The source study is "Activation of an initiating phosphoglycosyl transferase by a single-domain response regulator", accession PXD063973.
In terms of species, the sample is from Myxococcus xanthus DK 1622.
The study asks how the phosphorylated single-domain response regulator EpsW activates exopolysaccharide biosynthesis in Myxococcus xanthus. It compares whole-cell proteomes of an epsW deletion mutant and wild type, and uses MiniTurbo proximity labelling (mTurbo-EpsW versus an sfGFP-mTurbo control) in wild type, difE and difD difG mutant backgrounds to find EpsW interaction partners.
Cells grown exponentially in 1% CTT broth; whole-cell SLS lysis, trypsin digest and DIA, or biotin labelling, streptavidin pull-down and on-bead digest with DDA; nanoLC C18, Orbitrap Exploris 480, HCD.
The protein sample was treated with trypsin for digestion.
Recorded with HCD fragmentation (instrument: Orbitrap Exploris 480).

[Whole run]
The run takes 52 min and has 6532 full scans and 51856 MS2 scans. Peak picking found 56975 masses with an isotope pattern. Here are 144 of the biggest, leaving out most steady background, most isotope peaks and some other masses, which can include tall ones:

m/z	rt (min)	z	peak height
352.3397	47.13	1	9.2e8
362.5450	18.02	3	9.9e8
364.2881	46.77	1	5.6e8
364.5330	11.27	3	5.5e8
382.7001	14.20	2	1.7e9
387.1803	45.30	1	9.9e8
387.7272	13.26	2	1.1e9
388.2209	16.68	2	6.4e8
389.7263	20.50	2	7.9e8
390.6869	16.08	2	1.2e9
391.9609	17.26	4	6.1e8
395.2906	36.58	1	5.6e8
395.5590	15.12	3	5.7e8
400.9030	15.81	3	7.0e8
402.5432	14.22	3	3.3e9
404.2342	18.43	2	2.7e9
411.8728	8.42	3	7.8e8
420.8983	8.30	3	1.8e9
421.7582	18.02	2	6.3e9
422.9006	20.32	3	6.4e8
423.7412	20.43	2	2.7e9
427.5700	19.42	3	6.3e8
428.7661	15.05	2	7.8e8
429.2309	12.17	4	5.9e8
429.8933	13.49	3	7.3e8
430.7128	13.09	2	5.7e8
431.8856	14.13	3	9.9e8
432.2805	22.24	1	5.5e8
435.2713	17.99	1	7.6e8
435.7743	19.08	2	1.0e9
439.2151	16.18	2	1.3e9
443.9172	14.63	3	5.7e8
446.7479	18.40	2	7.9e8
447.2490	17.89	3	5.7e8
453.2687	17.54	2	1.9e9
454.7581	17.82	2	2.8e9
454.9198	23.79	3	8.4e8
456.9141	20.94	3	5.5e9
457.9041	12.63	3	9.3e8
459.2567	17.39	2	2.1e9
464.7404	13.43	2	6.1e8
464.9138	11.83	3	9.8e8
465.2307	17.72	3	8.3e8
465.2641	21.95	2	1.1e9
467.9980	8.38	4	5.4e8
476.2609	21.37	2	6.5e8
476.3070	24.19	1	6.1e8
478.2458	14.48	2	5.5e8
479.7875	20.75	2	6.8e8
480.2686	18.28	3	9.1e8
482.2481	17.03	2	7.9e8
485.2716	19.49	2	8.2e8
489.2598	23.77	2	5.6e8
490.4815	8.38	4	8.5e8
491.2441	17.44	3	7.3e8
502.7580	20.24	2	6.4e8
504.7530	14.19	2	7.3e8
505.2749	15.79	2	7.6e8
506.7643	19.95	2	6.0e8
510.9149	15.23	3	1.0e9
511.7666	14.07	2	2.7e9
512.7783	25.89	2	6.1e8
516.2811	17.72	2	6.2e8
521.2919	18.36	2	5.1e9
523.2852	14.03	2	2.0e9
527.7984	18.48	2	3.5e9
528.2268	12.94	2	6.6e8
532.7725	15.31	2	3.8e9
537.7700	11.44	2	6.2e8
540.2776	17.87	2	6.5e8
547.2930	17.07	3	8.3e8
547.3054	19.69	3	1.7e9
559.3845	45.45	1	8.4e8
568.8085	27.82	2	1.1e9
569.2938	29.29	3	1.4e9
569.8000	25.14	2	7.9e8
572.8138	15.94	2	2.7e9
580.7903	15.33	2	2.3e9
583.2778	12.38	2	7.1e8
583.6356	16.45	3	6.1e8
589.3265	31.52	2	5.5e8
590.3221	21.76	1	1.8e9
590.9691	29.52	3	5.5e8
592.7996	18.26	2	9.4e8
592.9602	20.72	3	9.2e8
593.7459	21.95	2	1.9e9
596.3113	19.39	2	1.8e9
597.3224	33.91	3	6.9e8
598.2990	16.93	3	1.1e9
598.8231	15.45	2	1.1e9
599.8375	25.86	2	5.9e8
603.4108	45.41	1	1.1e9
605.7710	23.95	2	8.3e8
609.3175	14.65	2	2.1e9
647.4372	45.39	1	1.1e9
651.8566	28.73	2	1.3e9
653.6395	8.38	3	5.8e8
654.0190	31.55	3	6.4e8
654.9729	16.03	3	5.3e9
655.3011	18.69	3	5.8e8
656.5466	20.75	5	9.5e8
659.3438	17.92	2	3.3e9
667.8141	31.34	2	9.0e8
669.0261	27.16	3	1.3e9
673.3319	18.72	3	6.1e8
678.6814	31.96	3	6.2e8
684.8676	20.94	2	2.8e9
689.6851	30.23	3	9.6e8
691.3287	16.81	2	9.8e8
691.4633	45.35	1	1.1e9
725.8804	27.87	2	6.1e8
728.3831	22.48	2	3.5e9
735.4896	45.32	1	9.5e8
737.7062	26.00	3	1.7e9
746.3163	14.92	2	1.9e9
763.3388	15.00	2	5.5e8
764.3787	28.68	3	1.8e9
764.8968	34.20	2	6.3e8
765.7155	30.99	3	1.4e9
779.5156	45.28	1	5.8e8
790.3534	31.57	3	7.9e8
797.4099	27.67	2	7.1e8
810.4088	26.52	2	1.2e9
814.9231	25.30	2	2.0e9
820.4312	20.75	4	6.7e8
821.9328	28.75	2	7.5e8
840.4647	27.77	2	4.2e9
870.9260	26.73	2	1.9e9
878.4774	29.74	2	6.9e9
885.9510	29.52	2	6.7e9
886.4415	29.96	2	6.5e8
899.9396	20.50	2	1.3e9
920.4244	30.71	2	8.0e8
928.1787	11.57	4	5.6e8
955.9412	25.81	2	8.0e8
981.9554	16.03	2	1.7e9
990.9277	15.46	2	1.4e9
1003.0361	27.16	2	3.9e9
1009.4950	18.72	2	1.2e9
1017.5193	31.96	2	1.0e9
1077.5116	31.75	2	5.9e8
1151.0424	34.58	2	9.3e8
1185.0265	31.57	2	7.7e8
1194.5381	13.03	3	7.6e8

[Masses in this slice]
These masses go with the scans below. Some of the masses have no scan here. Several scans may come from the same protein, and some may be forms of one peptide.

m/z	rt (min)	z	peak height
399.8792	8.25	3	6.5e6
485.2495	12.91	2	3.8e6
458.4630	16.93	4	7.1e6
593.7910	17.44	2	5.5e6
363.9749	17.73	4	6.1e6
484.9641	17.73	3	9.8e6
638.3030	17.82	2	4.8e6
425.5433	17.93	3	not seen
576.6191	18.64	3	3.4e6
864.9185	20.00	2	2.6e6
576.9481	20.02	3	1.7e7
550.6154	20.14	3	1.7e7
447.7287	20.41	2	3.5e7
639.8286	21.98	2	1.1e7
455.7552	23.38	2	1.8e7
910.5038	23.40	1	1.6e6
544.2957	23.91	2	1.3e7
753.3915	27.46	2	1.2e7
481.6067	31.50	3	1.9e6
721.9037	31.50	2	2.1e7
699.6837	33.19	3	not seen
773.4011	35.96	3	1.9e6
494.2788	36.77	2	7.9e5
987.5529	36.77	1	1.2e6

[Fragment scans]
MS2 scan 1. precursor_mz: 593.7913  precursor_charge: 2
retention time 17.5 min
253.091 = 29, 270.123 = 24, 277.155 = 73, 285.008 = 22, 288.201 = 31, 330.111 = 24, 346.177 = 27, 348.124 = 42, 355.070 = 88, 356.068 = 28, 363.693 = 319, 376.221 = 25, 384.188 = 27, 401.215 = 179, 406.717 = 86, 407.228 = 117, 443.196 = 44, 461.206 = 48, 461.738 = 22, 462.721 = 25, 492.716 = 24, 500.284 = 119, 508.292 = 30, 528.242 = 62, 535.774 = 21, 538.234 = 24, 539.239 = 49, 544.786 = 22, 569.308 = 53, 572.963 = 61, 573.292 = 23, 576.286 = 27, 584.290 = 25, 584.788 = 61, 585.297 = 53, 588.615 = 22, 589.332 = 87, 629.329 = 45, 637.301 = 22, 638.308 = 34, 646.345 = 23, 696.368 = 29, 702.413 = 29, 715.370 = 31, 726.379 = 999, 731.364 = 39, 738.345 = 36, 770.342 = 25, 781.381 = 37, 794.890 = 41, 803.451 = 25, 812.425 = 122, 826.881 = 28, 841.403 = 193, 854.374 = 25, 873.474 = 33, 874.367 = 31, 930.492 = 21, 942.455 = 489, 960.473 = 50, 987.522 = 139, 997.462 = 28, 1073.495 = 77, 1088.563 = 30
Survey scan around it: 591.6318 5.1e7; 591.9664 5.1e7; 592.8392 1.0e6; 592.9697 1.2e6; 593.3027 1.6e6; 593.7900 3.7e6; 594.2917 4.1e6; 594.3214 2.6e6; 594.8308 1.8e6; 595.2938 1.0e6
Ranked matches:
1. LMTDPEVPER [99%]
Protein: Cys/Met metabolism PLP-dependent enzyme (MXAN_1955, Q1DAY0)
Annotation:
y6 726.38
y8 942.46
y6++ 363.69
y7 841.40
y3 401.22
y4 500.28
y9 1073.50
y9-H2O++ 528.24
prec-H2O++ 584.79
b4 461.21
y5 629.33
b4-H2O 443.20
internal MTD 348.12
b3 346.18
y3-NH3 384.19
y8-H2O++ 462.72
internal MTD-H2O 330.11

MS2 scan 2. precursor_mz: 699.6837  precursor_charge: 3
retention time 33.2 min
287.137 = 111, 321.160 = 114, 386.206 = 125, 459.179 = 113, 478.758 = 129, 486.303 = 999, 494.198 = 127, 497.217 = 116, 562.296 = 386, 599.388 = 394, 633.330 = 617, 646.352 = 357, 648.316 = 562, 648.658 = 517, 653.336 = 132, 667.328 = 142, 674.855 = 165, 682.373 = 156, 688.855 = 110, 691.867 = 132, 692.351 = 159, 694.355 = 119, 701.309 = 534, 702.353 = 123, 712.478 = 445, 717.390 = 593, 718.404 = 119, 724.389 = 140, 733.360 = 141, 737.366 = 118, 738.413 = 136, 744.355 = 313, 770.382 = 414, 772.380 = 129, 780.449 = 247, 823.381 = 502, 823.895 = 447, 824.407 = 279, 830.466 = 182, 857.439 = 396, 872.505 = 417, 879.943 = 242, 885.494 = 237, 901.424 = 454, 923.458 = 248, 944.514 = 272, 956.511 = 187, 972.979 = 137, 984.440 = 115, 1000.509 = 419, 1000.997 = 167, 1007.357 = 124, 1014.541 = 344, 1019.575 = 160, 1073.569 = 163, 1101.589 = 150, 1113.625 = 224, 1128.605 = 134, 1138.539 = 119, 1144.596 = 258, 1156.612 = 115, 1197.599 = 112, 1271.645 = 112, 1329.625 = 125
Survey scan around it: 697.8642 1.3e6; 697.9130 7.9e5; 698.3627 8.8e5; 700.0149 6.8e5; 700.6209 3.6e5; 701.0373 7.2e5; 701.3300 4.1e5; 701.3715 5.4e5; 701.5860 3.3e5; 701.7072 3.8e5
Ranked matches:
1. PGPSLGDVC[Carbamidomethyl]TLVMHAASASAR [90%]
Protein: Cys/Met metabolism PLP-dependent enzyme (MXAN_1955, Q1DAY0)
Annotation:
y7 633.33
y19+++ 648.32
y16++ 823.38
y9 901.42
y10 1000.51
y8 770.38
y6 562.30
y18++ 923.46
y17++ 879.94
y20+++ 667.33
y14++ 737.37
b10 984.44
b4-H2O 321.16
y12-NH3 1197.60

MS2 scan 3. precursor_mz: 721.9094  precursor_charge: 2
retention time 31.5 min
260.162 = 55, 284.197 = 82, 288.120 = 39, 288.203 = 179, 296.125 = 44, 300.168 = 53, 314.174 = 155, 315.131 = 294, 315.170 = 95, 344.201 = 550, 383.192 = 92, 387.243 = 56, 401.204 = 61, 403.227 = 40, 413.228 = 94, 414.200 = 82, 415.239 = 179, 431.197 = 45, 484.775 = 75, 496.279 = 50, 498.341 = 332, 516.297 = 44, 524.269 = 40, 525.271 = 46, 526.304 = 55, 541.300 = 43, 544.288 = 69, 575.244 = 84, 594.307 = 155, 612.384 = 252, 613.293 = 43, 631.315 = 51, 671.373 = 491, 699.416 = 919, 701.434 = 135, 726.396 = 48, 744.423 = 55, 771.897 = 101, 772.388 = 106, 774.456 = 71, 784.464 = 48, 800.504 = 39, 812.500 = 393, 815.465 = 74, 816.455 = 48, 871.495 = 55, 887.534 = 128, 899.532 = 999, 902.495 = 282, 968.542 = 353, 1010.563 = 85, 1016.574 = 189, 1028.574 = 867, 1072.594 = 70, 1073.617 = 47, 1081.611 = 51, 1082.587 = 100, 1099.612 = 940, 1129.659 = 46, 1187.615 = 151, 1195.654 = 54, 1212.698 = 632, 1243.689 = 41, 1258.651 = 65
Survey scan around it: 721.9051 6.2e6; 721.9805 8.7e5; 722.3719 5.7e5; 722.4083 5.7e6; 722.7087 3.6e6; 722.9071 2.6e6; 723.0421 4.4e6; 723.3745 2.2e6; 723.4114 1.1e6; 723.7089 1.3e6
Ranked matches:
1. MVLAESISNPLLR [90%]
Protein: Cys/Met metabolism PLP-dependent enzyme (MXAN_1955, Q1DAY0)
Annotation:
y8 899.53
y10 1099.61
y6 699.42
y9 1028.57
y11 1212.70
b3 344.20
y7 812.50
y4 498.34
y5 612.38
y2 288.20
b4 415.24
internal LAE 314.17
y10-NH3 1082.59
y9-H2O 1010.56
internal VLA 284.20
internal LAES 401.20
a4 387.24
b6 631.32
y10-H2O 1081.61
y10-H2O++ 541.30
internal AES 288.12
Likely co-fragmented peptide: NAEVPLPSEFNPSIPQGLEK, charge 3, m/z 722.71; its peaks: b3 315.13, b4 414.20, y6 671.37, y8 871.50, y9 968.54

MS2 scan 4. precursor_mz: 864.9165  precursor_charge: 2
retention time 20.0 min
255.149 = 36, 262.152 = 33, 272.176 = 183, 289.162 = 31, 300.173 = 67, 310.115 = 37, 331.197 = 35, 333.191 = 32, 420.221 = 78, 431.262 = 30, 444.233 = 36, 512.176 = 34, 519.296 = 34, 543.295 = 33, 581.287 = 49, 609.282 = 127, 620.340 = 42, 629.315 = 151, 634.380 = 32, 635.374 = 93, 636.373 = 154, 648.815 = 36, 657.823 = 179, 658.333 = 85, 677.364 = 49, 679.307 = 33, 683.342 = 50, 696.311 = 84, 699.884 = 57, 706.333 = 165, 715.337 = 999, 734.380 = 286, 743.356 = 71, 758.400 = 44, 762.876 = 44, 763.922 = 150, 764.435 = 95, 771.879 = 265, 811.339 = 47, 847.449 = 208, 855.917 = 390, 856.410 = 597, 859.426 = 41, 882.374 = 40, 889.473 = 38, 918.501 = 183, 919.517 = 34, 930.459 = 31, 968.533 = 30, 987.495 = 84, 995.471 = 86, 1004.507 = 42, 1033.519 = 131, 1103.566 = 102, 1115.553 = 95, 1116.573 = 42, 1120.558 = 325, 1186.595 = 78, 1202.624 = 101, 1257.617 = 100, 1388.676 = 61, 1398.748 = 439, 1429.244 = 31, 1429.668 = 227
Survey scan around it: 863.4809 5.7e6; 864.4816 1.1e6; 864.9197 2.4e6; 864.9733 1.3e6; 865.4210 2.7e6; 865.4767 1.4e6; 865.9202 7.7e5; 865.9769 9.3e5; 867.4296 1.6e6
Ranked matches:
1. WLN[Deamidated]GHSDALGGTVSASR [99%]
Protein: Cys/Met metabolism PLP-dependent enzyme (MXAN_1955, Q1DAY0)
Annotation:
y15++ 715.34
prec-NH3++ 856.41
prec-H2O++ 855.92
y12 1120.56
y8 734.38
y16++ 771.88
y15 1429.67
y10 918.50
a2 272.18
y14++ 657.82
y15-H2O++ 706.33
y13++ 629.32
y11 1033.52
b5 609.28
y13 1257.62
b9 995.47
b6 696.31
y4 420.22
b2 300.17
a5 581.29
y7 677.36
b7 811.34
y16-H2O++ 762.88
y6 620.34
b8 882.37
internal N[Deamidated]GH 310.12
y14-H2O++ 648.82
y5 519.30
y2 262.15
y3 333.19

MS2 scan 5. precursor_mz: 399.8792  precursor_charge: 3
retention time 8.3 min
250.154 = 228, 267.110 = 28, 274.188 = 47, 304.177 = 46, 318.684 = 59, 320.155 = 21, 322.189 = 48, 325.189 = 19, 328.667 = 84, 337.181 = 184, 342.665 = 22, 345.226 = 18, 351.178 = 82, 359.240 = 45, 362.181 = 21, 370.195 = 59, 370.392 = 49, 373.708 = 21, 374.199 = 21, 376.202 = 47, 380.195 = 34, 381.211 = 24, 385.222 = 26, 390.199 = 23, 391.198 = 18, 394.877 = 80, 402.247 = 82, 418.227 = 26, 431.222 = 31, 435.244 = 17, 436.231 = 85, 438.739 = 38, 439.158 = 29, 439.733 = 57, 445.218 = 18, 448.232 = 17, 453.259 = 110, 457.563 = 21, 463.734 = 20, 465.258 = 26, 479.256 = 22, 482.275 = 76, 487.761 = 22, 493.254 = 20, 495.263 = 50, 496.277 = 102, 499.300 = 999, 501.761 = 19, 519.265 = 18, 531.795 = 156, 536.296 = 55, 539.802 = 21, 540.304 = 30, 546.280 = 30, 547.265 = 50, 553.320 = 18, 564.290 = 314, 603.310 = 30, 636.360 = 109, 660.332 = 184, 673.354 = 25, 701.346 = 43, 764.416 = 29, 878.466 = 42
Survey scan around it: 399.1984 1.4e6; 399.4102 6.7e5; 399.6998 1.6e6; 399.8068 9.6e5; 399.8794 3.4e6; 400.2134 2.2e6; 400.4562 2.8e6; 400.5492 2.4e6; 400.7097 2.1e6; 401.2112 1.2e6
Ranked matches:
1. AHVEHAAHVAR [90%]
Protein: Cys/Met metabolism PLP-dependent enzyme (MXAN_1955, Q1DAY0)
Annotation:
y4 482.28
y5-NH3 536.30
y9++ 495.26
y10+++ 376.20
y4-NH3 465.26
y7++ 381.21
y5 553.32
y3 345.23

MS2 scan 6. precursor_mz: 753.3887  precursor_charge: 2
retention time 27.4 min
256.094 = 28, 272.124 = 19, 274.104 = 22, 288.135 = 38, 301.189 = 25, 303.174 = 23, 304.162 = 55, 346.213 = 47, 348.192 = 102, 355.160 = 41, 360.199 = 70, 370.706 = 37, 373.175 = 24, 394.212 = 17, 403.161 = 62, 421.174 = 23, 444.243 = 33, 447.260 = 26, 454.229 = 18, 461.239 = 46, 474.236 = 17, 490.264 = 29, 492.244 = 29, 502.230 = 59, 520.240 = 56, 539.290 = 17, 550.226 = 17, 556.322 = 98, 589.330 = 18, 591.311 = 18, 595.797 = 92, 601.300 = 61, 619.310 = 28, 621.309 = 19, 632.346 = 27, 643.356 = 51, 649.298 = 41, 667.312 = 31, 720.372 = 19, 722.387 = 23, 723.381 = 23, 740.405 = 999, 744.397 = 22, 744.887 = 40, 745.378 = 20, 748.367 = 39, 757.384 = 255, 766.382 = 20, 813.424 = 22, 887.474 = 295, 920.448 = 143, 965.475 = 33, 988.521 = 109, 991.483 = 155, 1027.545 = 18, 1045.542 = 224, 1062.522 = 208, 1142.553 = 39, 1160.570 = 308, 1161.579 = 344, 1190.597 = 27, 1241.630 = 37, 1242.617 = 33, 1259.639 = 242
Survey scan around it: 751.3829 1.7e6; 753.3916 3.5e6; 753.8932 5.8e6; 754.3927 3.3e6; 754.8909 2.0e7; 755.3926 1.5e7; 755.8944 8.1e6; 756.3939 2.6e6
Ranked matches:
1. FVVDGTFPSPVGQR [99%]
Protein: Cys/Met metabolism PLP-dependent enzyme (MXAN_1955, Q1DAY0)
Annotation:
y7 740.41
y11 isotope 1161.58
y11 1160.57
y8 887.47
y12 1259.64
y10 1045.54
y9 988.52
y5 556.32
y3 360.20
b6-H2O 601.30
y6 643.36
b3 346.21
b4 461.24
y11-H2O 1142.55
b7-H2O 748.37
y12-H2O 1241.63
y7++ 370.71
y8++ 444.24
y12-NH3 1242.62
b6 619.31
internal DGT-H2O 256.09
internal VDGT 373.18
y7-NH3 723.38
y2 303.17
internal DGTF 421.17
internal DGT 274.10
b7 766.38
internal VDG 272.12
a6 591.31
y5-NH3 539.29

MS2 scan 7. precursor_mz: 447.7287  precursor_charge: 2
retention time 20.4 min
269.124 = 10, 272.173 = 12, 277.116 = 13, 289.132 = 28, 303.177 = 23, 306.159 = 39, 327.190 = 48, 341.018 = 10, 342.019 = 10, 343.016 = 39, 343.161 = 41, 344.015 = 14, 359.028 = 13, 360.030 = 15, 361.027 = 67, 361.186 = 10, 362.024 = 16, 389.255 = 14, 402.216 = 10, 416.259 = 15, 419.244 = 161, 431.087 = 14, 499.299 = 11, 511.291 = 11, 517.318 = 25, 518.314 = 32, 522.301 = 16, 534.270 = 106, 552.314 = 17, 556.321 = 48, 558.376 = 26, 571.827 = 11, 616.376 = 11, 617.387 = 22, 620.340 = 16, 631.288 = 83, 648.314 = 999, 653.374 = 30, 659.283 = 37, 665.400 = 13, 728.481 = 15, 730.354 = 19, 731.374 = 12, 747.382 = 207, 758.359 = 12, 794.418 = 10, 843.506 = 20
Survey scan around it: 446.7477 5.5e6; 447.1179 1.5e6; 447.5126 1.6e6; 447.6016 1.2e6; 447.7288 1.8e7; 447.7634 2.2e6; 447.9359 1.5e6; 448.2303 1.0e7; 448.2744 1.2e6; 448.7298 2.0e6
Ranked matches:
1. FVNDLMR [99%]
Protein: Small ribosomal subunit protein uS7 (rpsG, Q1D778)
Annotation:
y5 648.31
y6 747.38
y3 419.24
y4 534.27
y5-NH3 631.29
internal NDL 343.16
y2 306.16
y2-NH3 289.13
y6-NH3 730.35
b3 361.19
y3-NH3 402.22

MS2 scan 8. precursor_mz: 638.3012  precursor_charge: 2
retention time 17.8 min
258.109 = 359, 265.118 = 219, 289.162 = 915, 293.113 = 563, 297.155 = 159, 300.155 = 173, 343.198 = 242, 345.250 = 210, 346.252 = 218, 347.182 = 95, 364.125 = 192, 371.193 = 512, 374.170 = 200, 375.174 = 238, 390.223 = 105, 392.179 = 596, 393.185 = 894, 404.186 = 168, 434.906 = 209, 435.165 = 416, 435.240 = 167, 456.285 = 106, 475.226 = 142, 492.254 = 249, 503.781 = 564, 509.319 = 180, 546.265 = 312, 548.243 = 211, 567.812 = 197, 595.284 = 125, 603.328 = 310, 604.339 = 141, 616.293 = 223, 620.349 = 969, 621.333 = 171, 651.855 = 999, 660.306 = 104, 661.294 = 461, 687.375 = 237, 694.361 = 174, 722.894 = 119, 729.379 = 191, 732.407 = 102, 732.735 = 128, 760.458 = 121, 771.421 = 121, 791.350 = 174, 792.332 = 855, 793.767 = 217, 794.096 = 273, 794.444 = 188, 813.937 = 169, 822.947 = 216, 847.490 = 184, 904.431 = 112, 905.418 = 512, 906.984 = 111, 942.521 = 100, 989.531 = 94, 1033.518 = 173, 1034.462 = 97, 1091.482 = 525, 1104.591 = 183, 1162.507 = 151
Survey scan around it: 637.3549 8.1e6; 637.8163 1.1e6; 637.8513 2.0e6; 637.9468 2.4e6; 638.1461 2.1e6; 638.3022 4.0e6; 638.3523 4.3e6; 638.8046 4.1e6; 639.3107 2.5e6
Ranked matches:
1. LAGEIMDAAN[Deamidated]NR [95%]
Protein: Small ribosomal subunit protein uS7 (rpsG, Q1D778)
Annotation:
y2 289.16
y7 792.33
y10 1091.48
b4 371.19
y8 905.42
y6 661.29
internal AGE 258.11
y5 546.27
a4 343.20
internal GEI 300.16
y3 404.19
y11 1162.51
y4 475.23
y9 1034.46

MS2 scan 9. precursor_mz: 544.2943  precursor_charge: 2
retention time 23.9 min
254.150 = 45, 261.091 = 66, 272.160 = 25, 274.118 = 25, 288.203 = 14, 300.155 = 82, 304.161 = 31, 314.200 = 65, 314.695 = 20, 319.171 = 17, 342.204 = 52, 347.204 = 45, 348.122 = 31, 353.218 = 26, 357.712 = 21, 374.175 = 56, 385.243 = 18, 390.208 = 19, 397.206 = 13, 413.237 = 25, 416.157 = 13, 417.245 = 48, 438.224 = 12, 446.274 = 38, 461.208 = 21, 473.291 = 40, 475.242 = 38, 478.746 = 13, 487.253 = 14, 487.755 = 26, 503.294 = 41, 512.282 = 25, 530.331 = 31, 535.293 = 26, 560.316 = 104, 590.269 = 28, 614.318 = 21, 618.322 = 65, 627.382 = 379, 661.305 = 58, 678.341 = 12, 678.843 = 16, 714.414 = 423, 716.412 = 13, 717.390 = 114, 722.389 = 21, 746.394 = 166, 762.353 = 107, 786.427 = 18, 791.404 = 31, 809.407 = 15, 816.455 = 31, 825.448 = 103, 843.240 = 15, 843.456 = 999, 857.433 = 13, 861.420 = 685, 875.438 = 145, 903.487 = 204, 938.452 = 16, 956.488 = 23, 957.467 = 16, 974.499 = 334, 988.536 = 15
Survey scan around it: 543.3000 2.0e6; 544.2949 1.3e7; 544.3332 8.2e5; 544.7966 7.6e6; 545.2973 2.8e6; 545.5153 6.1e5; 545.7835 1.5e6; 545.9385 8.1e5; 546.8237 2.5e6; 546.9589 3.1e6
Ranked matches:
1. LMESPLLER [99%]
Protein: Cys/Met metabolism PLP-dependent enzyme (MXAN_1955, Q1DAY0)
Annotation:
y7 843.46
y6 714.41
y5 627.38
y8 974.50
y7-H2O 825.45
internal ME 261.09
y5++ 314.20
b3 374.18
y3 417.25
y4 530.33
y2 304.16
internal MES 348.12
prec-H2O++ 535.29
y8++ 487.76
y8-H2O 956.49
y6++ 357.71
b4 461.21
y8-NH3 957.47
y8-H2O++ 478.75
Likely co-fragmented peptide: VLLTADGGWR, charge 2, m/z 544.30; its peaks: y4 475.24, y5 590.27, y6 661.31, y7 762.35, y8 875.44

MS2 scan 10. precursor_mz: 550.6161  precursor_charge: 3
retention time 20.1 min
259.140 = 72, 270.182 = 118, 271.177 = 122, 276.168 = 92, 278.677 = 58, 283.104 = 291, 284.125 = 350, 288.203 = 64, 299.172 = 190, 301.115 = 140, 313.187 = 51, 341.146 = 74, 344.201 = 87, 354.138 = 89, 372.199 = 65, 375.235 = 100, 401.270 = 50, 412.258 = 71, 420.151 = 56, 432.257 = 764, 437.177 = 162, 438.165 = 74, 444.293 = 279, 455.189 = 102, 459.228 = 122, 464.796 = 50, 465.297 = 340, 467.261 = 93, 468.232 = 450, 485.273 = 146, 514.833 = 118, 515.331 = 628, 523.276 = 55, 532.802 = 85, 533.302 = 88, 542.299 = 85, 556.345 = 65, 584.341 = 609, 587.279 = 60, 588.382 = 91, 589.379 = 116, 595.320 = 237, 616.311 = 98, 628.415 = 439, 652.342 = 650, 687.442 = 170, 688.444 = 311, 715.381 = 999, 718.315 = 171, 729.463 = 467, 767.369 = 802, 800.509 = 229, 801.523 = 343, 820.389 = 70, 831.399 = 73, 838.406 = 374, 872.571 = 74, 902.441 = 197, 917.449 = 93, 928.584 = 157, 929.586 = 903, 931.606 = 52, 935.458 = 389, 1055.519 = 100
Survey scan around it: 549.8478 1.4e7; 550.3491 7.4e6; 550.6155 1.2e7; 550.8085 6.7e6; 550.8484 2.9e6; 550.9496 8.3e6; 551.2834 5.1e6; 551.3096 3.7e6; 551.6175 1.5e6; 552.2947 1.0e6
Ranked matches:
1. AGDKLVMPADGYGVTR [99%]
Protein: Cys/Met metabolism PLP-dependent enzyme (MXAN_1955, Q1DAY0)
Annotation:
b7 715.38
y7 767.37
y4 432.26
y6 652.34
b6 584.34
y9++ 468.23
y9 935.46
y8 838.41
internal PAD 284.13
y5 595.32
b5 485.27
y9-H2O++ 459.23
y3 375.24
b11 1055.52
b5-H2O 467.26
y9-H2O 917.45
y2 276.17
internal LVM 344.20
internal PADG 341.15
y2-NH3 259.14
y8-H2O 820.39
a6 556.35
Likely co-fragmented peptide: AVGAIVAELKK, charge 2, m/z 549.85; its peaks: b4 299.17, b5 412.26, y6 687.44, y9 928.58

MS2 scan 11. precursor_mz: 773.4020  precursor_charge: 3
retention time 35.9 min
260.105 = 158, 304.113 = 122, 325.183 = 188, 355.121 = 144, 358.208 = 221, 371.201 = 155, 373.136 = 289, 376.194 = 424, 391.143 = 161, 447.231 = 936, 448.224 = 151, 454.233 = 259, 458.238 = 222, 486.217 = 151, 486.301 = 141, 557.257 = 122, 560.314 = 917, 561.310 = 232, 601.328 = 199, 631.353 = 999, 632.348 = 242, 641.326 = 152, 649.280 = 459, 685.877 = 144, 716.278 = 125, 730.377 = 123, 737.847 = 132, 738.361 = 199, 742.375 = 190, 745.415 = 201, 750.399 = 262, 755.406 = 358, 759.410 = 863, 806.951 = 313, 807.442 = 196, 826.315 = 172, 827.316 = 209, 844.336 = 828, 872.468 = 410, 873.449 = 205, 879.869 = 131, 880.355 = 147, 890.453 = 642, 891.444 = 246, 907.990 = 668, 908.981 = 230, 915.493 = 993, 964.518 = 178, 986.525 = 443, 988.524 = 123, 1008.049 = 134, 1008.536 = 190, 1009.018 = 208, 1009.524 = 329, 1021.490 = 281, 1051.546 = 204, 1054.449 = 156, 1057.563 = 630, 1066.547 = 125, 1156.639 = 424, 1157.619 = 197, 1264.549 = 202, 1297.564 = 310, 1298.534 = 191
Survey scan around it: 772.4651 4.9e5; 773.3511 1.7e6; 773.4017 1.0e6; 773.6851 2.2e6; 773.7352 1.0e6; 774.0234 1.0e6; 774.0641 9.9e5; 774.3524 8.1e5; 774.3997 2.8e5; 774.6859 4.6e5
Ranked matches:
1. TDSSLAMIETLVAAPGLSKEER [99%]
Protein: N-acetyltransferase domain-containing protein (MXAN_4551, Q1D3Q4)
Annotation:
y8 915.49
y17++ 907.99
y10 1057.56
y9 986.53
y11 1156.64
y16++ 872.47
y15++ 806.95
b4-H2O 373.14
y14++ 750.40
y4 561.31
y20++ 1051.55
y18++ 964.52
b4 391.14
b5-H2O 486.22
y13++ 685.88
y19++ 1008.05
b3 304.11
b6-H2O 557.26
Likely co-fragmented peptide: IGGDEDEQPLNEMMQAIASNR, charge 3, m/z 773.35; its peaks: y3 376.19, y4 447.23, y5 560.31, y6 631.35, y7 759.41, b8 844.34, y8 890.45, y9 1021.49

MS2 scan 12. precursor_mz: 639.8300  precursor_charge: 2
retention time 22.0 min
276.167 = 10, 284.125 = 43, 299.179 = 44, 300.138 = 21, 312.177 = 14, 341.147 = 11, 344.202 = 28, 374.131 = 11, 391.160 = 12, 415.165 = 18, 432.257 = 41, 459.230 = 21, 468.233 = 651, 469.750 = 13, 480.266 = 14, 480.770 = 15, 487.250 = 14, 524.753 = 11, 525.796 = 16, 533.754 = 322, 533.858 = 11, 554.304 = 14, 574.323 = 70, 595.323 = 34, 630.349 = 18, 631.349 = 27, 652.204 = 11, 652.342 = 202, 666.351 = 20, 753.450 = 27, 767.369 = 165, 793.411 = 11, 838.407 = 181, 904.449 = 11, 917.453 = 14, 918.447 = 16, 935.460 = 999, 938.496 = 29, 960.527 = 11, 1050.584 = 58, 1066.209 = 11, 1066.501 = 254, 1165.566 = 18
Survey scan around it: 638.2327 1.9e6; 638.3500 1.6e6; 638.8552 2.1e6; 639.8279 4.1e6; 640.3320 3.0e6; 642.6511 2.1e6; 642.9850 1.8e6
Compared with scan 10, this peptide measures about 371.18 Da lighter. The peaks in common include that scan's y2, y4, y5, y6, y7, y8, y9 and y9++. Shifted by that mass: that scan's b7 to 344.20 (b3 here).
Ranked matches:
1. LVMPADGYGVTR [99%]
Protein: Cys/Met metabolism PLP-dependent enzyme (MXAN_1955, Q1DAY0)
Annotation:
y9 935.46
y9++ 468.23
y10++ 533.75
y10 1066.50
y6 652.34
y8 838.41
y7 767.37
internal PAD 284.13
y4 432.26
y5 595.32
b3 344.20
y9-H2O++ 459.23
internal MPA 300.14
y11 1165.57
internal MPAD 415.17
y9-H2O 917.45
internal PADG 341.15
y10-H2O++ 524.75
y2 276.17

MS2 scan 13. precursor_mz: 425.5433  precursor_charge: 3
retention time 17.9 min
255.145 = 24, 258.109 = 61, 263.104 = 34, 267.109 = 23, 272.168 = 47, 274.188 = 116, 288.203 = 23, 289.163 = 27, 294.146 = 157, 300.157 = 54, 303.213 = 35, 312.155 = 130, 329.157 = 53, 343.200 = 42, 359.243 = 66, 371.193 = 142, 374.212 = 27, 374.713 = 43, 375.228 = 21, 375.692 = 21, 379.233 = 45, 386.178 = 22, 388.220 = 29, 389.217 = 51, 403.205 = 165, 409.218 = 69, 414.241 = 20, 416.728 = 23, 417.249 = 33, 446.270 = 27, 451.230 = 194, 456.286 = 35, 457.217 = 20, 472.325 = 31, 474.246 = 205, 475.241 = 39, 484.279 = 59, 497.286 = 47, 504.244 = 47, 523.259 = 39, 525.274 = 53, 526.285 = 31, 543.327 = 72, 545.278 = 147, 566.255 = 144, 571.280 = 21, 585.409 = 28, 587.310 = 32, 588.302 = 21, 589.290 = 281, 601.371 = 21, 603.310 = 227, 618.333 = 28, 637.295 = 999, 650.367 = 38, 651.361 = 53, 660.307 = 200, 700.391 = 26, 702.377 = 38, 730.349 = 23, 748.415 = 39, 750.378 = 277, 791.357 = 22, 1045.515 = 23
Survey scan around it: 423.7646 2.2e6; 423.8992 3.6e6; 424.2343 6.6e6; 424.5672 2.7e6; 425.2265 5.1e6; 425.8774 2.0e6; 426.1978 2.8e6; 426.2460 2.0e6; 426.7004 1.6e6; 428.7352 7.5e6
Compared with scan 8, this peptide measures about 0.98 Da lighter. Recurring here: that scan's b4 and y2. Shifted by that mass: scan 8's y3 to 403.21, y4 to 474.25, y5 to 545.28, y6 to 660.31, y7 to 791.36.
Ranked matches:
1. LAGEIMDAANNR [99%]
Protein: Small ribosomal subunit protein uS7 (rpsG, Q1D778)
Annotation:
y4 474.25
y6 660.31
y3 403.21
y5 545.28
b4 371.19
b5 484.28
a4 343.20
a5 456.29
y2 289.16
b7 730.35
y3-NH3 386.18
y7 791.36
y4-NH3 457.22

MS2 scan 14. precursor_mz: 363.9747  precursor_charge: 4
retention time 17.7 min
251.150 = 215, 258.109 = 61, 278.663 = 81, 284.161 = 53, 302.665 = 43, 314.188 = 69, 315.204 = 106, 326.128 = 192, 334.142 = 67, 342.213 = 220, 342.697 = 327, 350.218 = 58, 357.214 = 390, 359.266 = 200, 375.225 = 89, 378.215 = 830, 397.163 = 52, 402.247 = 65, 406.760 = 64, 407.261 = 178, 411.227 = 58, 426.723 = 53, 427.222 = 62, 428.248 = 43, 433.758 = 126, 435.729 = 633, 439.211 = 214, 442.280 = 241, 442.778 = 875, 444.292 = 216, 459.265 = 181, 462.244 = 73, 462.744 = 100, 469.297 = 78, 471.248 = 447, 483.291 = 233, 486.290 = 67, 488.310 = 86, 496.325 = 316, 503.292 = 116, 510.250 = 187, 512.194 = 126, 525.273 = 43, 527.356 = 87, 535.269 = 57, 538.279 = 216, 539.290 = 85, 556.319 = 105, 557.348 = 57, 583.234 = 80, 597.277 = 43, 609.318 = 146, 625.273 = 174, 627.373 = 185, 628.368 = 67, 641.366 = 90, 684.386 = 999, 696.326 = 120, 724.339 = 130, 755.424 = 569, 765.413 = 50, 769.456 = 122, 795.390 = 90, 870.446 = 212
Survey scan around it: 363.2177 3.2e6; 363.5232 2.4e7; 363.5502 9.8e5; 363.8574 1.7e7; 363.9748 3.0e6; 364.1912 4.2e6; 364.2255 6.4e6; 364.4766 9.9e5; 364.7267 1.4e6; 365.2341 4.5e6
Ranked matches:
1. KALDNVKPVLEVK [90%]
Protein: Small ribosomal subunit protein uS7 (rpsG, Q1D778)
Annotation:
y3-H2O 357.21
b9++ 483.29
y11++ 627.37
b8++ 433.76
b7 769.46
b6 641.37
y3 375.23
y4 488.31
y7++ 406.76
b4-NH3 411.23
b5-NH3 525.27
b4 428.25
Likely co-fragmented peptide: FADAGMHLVK, charge 3, m/z 363.52; its peaks: b3 334.14, y3 359.27, y4 496.33, y6 684.39, y7 755.42, y8 870.45

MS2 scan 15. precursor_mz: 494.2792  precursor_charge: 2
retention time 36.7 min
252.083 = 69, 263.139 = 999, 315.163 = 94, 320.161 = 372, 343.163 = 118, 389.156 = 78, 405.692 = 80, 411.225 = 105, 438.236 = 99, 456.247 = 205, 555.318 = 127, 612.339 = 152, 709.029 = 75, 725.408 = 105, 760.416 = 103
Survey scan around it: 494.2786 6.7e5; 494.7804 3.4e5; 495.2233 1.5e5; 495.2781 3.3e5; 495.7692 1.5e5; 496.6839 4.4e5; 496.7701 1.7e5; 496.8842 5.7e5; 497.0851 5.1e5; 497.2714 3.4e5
Ranked matches:
1. VLAGDVLGPF [85%]
Protein: Cys/Met metabolism PLP-dependent enzyme (MXAN_1955, Q1DAY0)
Annotation:
y2 263.14
y3 320.16
b5 456.25
b6 555.32
internal AGDV 343.16
b5-H2O 438.24

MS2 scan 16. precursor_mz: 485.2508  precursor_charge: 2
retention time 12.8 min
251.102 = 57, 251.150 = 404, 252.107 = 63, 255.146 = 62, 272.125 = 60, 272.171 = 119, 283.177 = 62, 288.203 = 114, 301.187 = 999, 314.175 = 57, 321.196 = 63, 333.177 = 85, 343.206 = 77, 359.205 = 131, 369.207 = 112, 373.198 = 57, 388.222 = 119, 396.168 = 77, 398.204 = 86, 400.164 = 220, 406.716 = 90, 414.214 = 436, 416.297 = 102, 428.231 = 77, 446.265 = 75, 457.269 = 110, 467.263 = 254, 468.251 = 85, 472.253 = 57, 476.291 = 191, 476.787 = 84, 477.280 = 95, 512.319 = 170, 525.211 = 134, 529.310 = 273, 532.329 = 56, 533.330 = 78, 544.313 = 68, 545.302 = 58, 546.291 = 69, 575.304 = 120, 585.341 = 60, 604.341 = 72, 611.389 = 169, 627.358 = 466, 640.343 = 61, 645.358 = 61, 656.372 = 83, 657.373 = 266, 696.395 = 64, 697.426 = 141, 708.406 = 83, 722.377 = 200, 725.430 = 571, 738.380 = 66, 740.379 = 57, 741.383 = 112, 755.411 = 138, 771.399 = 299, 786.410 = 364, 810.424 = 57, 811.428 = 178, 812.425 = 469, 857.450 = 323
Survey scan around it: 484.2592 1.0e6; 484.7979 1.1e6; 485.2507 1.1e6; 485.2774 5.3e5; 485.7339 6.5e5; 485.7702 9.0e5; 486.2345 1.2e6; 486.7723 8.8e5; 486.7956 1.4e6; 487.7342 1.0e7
Ranked matches: unassigned

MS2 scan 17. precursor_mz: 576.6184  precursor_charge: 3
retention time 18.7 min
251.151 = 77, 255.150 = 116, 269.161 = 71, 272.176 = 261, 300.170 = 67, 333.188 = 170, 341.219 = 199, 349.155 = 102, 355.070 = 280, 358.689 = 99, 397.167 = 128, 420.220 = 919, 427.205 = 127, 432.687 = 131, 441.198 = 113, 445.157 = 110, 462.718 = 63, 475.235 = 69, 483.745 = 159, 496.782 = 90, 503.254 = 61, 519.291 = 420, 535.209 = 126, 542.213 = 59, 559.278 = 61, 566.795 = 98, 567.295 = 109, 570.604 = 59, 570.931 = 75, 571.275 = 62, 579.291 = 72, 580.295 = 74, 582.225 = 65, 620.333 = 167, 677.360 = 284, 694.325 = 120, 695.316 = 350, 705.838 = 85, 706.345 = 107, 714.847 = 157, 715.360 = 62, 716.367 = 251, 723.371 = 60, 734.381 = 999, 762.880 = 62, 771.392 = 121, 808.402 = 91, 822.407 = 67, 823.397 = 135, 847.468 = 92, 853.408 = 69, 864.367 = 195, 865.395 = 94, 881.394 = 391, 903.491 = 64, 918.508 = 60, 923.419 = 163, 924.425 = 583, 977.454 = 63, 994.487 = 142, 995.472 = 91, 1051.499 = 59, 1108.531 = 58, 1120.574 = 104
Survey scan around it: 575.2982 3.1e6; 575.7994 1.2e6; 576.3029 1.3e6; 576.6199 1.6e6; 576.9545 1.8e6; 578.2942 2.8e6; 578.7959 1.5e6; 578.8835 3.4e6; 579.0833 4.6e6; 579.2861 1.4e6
Against scan 4, this peptide measures about 0.99 Da lighter. Shared peaks include scan 4's y3, y4, y5, y6, y7, y8, y10 and y12. Moved by the same mass, divided by the ion's charge: that scan's b6 to 695.32, b8 to 881.39, b9 to 994.49, y15++ to 714.85, y16++ to 771.39.
Ranked matches:
1. WLNGHSDALGGTVSASR [99%]
Protein: Cys/Met metabolism PLP-dependent enzyme (MXAN_1955, Q1DAY0)
Annotation:
y8 734.38
y4 420.22
y5 519.29
b8 881.39
b6 695.32
y7 677.36
a2 272.18
y8-H2O 716.37
b8-NH3 864.37
y3 333.19
y6 620.33
y15++ 714.85
b9 994.49
b8-NH3++ 432.69
b7-NH3++ 397.17
y16++ 771.39
b8++ 441.20
y15-NH3++ 706.35
y12 1120.57
y8-H2O++ 358.69
y9 847.47
y15-H2O++ 705.84
b2 300.17
b9-NH3 977.45
y16-NH3++ 762.88
y10 918.51
b10 1051.50
b11 1108.53

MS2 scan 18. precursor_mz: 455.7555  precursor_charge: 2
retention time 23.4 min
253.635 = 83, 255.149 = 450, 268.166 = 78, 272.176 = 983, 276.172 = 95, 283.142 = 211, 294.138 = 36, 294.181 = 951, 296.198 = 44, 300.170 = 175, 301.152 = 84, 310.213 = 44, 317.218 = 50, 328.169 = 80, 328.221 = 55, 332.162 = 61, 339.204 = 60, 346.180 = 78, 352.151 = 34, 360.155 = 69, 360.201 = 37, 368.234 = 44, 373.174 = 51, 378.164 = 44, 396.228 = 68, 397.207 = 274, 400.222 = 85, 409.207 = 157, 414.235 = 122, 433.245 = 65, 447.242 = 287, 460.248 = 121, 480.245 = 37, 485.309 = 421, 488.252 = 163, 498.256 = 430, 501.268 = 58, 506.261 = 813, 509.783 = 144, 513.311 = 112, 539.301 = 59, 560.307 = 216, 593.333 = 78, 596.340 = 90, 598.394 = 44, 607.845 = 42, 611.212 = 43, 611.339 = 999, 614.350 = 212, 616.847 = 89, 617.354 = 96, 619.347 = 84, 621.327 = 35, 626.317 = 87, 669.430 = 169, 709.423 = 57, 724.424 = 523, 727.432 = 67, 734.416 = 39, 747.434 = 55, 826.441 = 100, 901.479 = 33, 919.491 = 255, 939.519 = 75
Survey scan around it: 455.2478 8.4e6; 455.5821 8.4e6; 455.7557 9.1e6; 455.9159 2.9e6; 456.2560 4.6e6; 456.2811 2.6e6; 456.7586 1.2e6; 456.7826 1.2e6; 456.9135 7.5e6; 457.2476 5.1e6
Ranked matches:
1. WIITYSK [99%]
Protein: Small ribosomal subunit protein uS7 (rpsG, Q1D778)
Annotation:
y5 611.34
a2 272.18
y6 724.42
y4 498.26
prec-NH3++ 447.24
y3 397.21
b2 300.17
y5-H2O 593.33
internal IIT 328.22
internal IIT-H2O 310.21
y4-H2O 480.25
internal TYS 352.15

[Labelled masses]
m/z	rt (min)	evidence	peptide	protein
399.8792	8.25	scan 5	AHVEHAAHVAR	Cys/Met metabolism PLP-dependent enzyme (Q1DAY0)
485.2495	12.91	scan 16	unlabelled	-
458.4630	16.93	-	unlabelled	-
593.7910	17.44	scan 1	LMTDPEVPER	Cys/Met metabolism PLP-dependent enzyme (Q1DAY0)
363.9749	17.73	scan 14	KALDNVKPVLEVK	rpsG
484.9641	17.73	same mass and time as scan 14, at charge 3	KALDNVKPVLEVK	rpsG
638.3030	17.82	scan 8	LAGEIMDAAN[Deamidated]NR	rpsG
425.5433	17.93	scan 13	LAGEIMDAANNR	rpsG
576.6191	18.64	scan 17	WLNGHSDALGGTVSASR	Cys/Met metabolism PLP-dependent enzyme (Q1DAY0)
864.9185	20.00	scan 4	WLN[Deamidated]GHSDALGGTVSASR	Cys/Met metabolism PLP-dependent enzyme (Q1DAY0)
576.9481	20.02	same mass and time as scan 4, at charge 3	WLN[Deamidated]GHSDALGGTVSASR	Cys/Met metabolism PLP-dependent enzyme (Q1DAY0)
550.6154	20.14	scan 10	AGDKLVMPADGYGVTR	Cys/Met metabolism PLP-dependent enzyme (Q1DAY0)
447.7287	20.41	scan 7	FVNDLMR	rpsG
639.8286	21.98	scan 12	LVMPADGYGVTR	Cys/Met metabolism PLP-dependent enzyme (Q1DAY0)
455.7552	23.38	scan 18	WIITYSK	rpsG
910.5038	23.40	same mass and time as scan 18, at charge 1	WIITYSK	rpsG
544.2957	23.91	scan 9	LMESPLLER	Cys/Met metabolism PLP-dependent enzyme (Q1DAY0)
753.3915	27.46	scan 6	FVVDGTFPSPVGQR	Cys/Met metabolism PLP-dependent enzyme (Q1DAY0)
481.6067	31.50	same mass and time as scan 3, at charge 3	MVLAESISNPLLR	Cys/Met metabolism PLP-dependent enzyme (Q1DAY0)
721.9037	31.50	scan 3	MVLAESISNPLLR	Cys/Met metabolism PLP-dependent enzyme (Q1DAY0)
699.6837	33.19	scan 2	PGPSLGDVC[Carbamidomethyl]TLVMHAASASAR	Cys/Met metabolism PLP-dependent enzyme (Q1DAY0)
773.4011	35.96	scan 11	TDSSLAMIETLVAAPGLSKEER	N-acetyltransferase domain-containing protein (Q1D3Q4)
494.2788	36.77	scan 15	VLAGDVLGPF	Cys/Met metabolism PLP-dependent enzyme (Q1DAY0)
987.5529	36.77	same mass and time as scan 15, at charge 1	VLAGDVLGPF	Cys/Met metabolism PLP-dependent enzyme (Q1DAY0)

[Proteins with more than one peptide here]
- Scans 1, 2, 3, 4, 5, 6, 9, 10, 12, 15 and 17: 10 peptides of Cys/Met metabolism PLP-dependent enzyme (MXAN_1955, Q1DAY0). These scans cover residues 98-113, 131-140, 148-160, 178-191, 207-223, 234-243, 261-271, 273-281 and 331-351 of its 394 residues.
- Scans 7, 8, 13, 14 and 18: 4 peptides of Small ribosomal subunit protein uS7 (rpsG, Q1D778). These scans cover residues 26-32, 64-76, 103-109 and 120-131 of its 156 residues.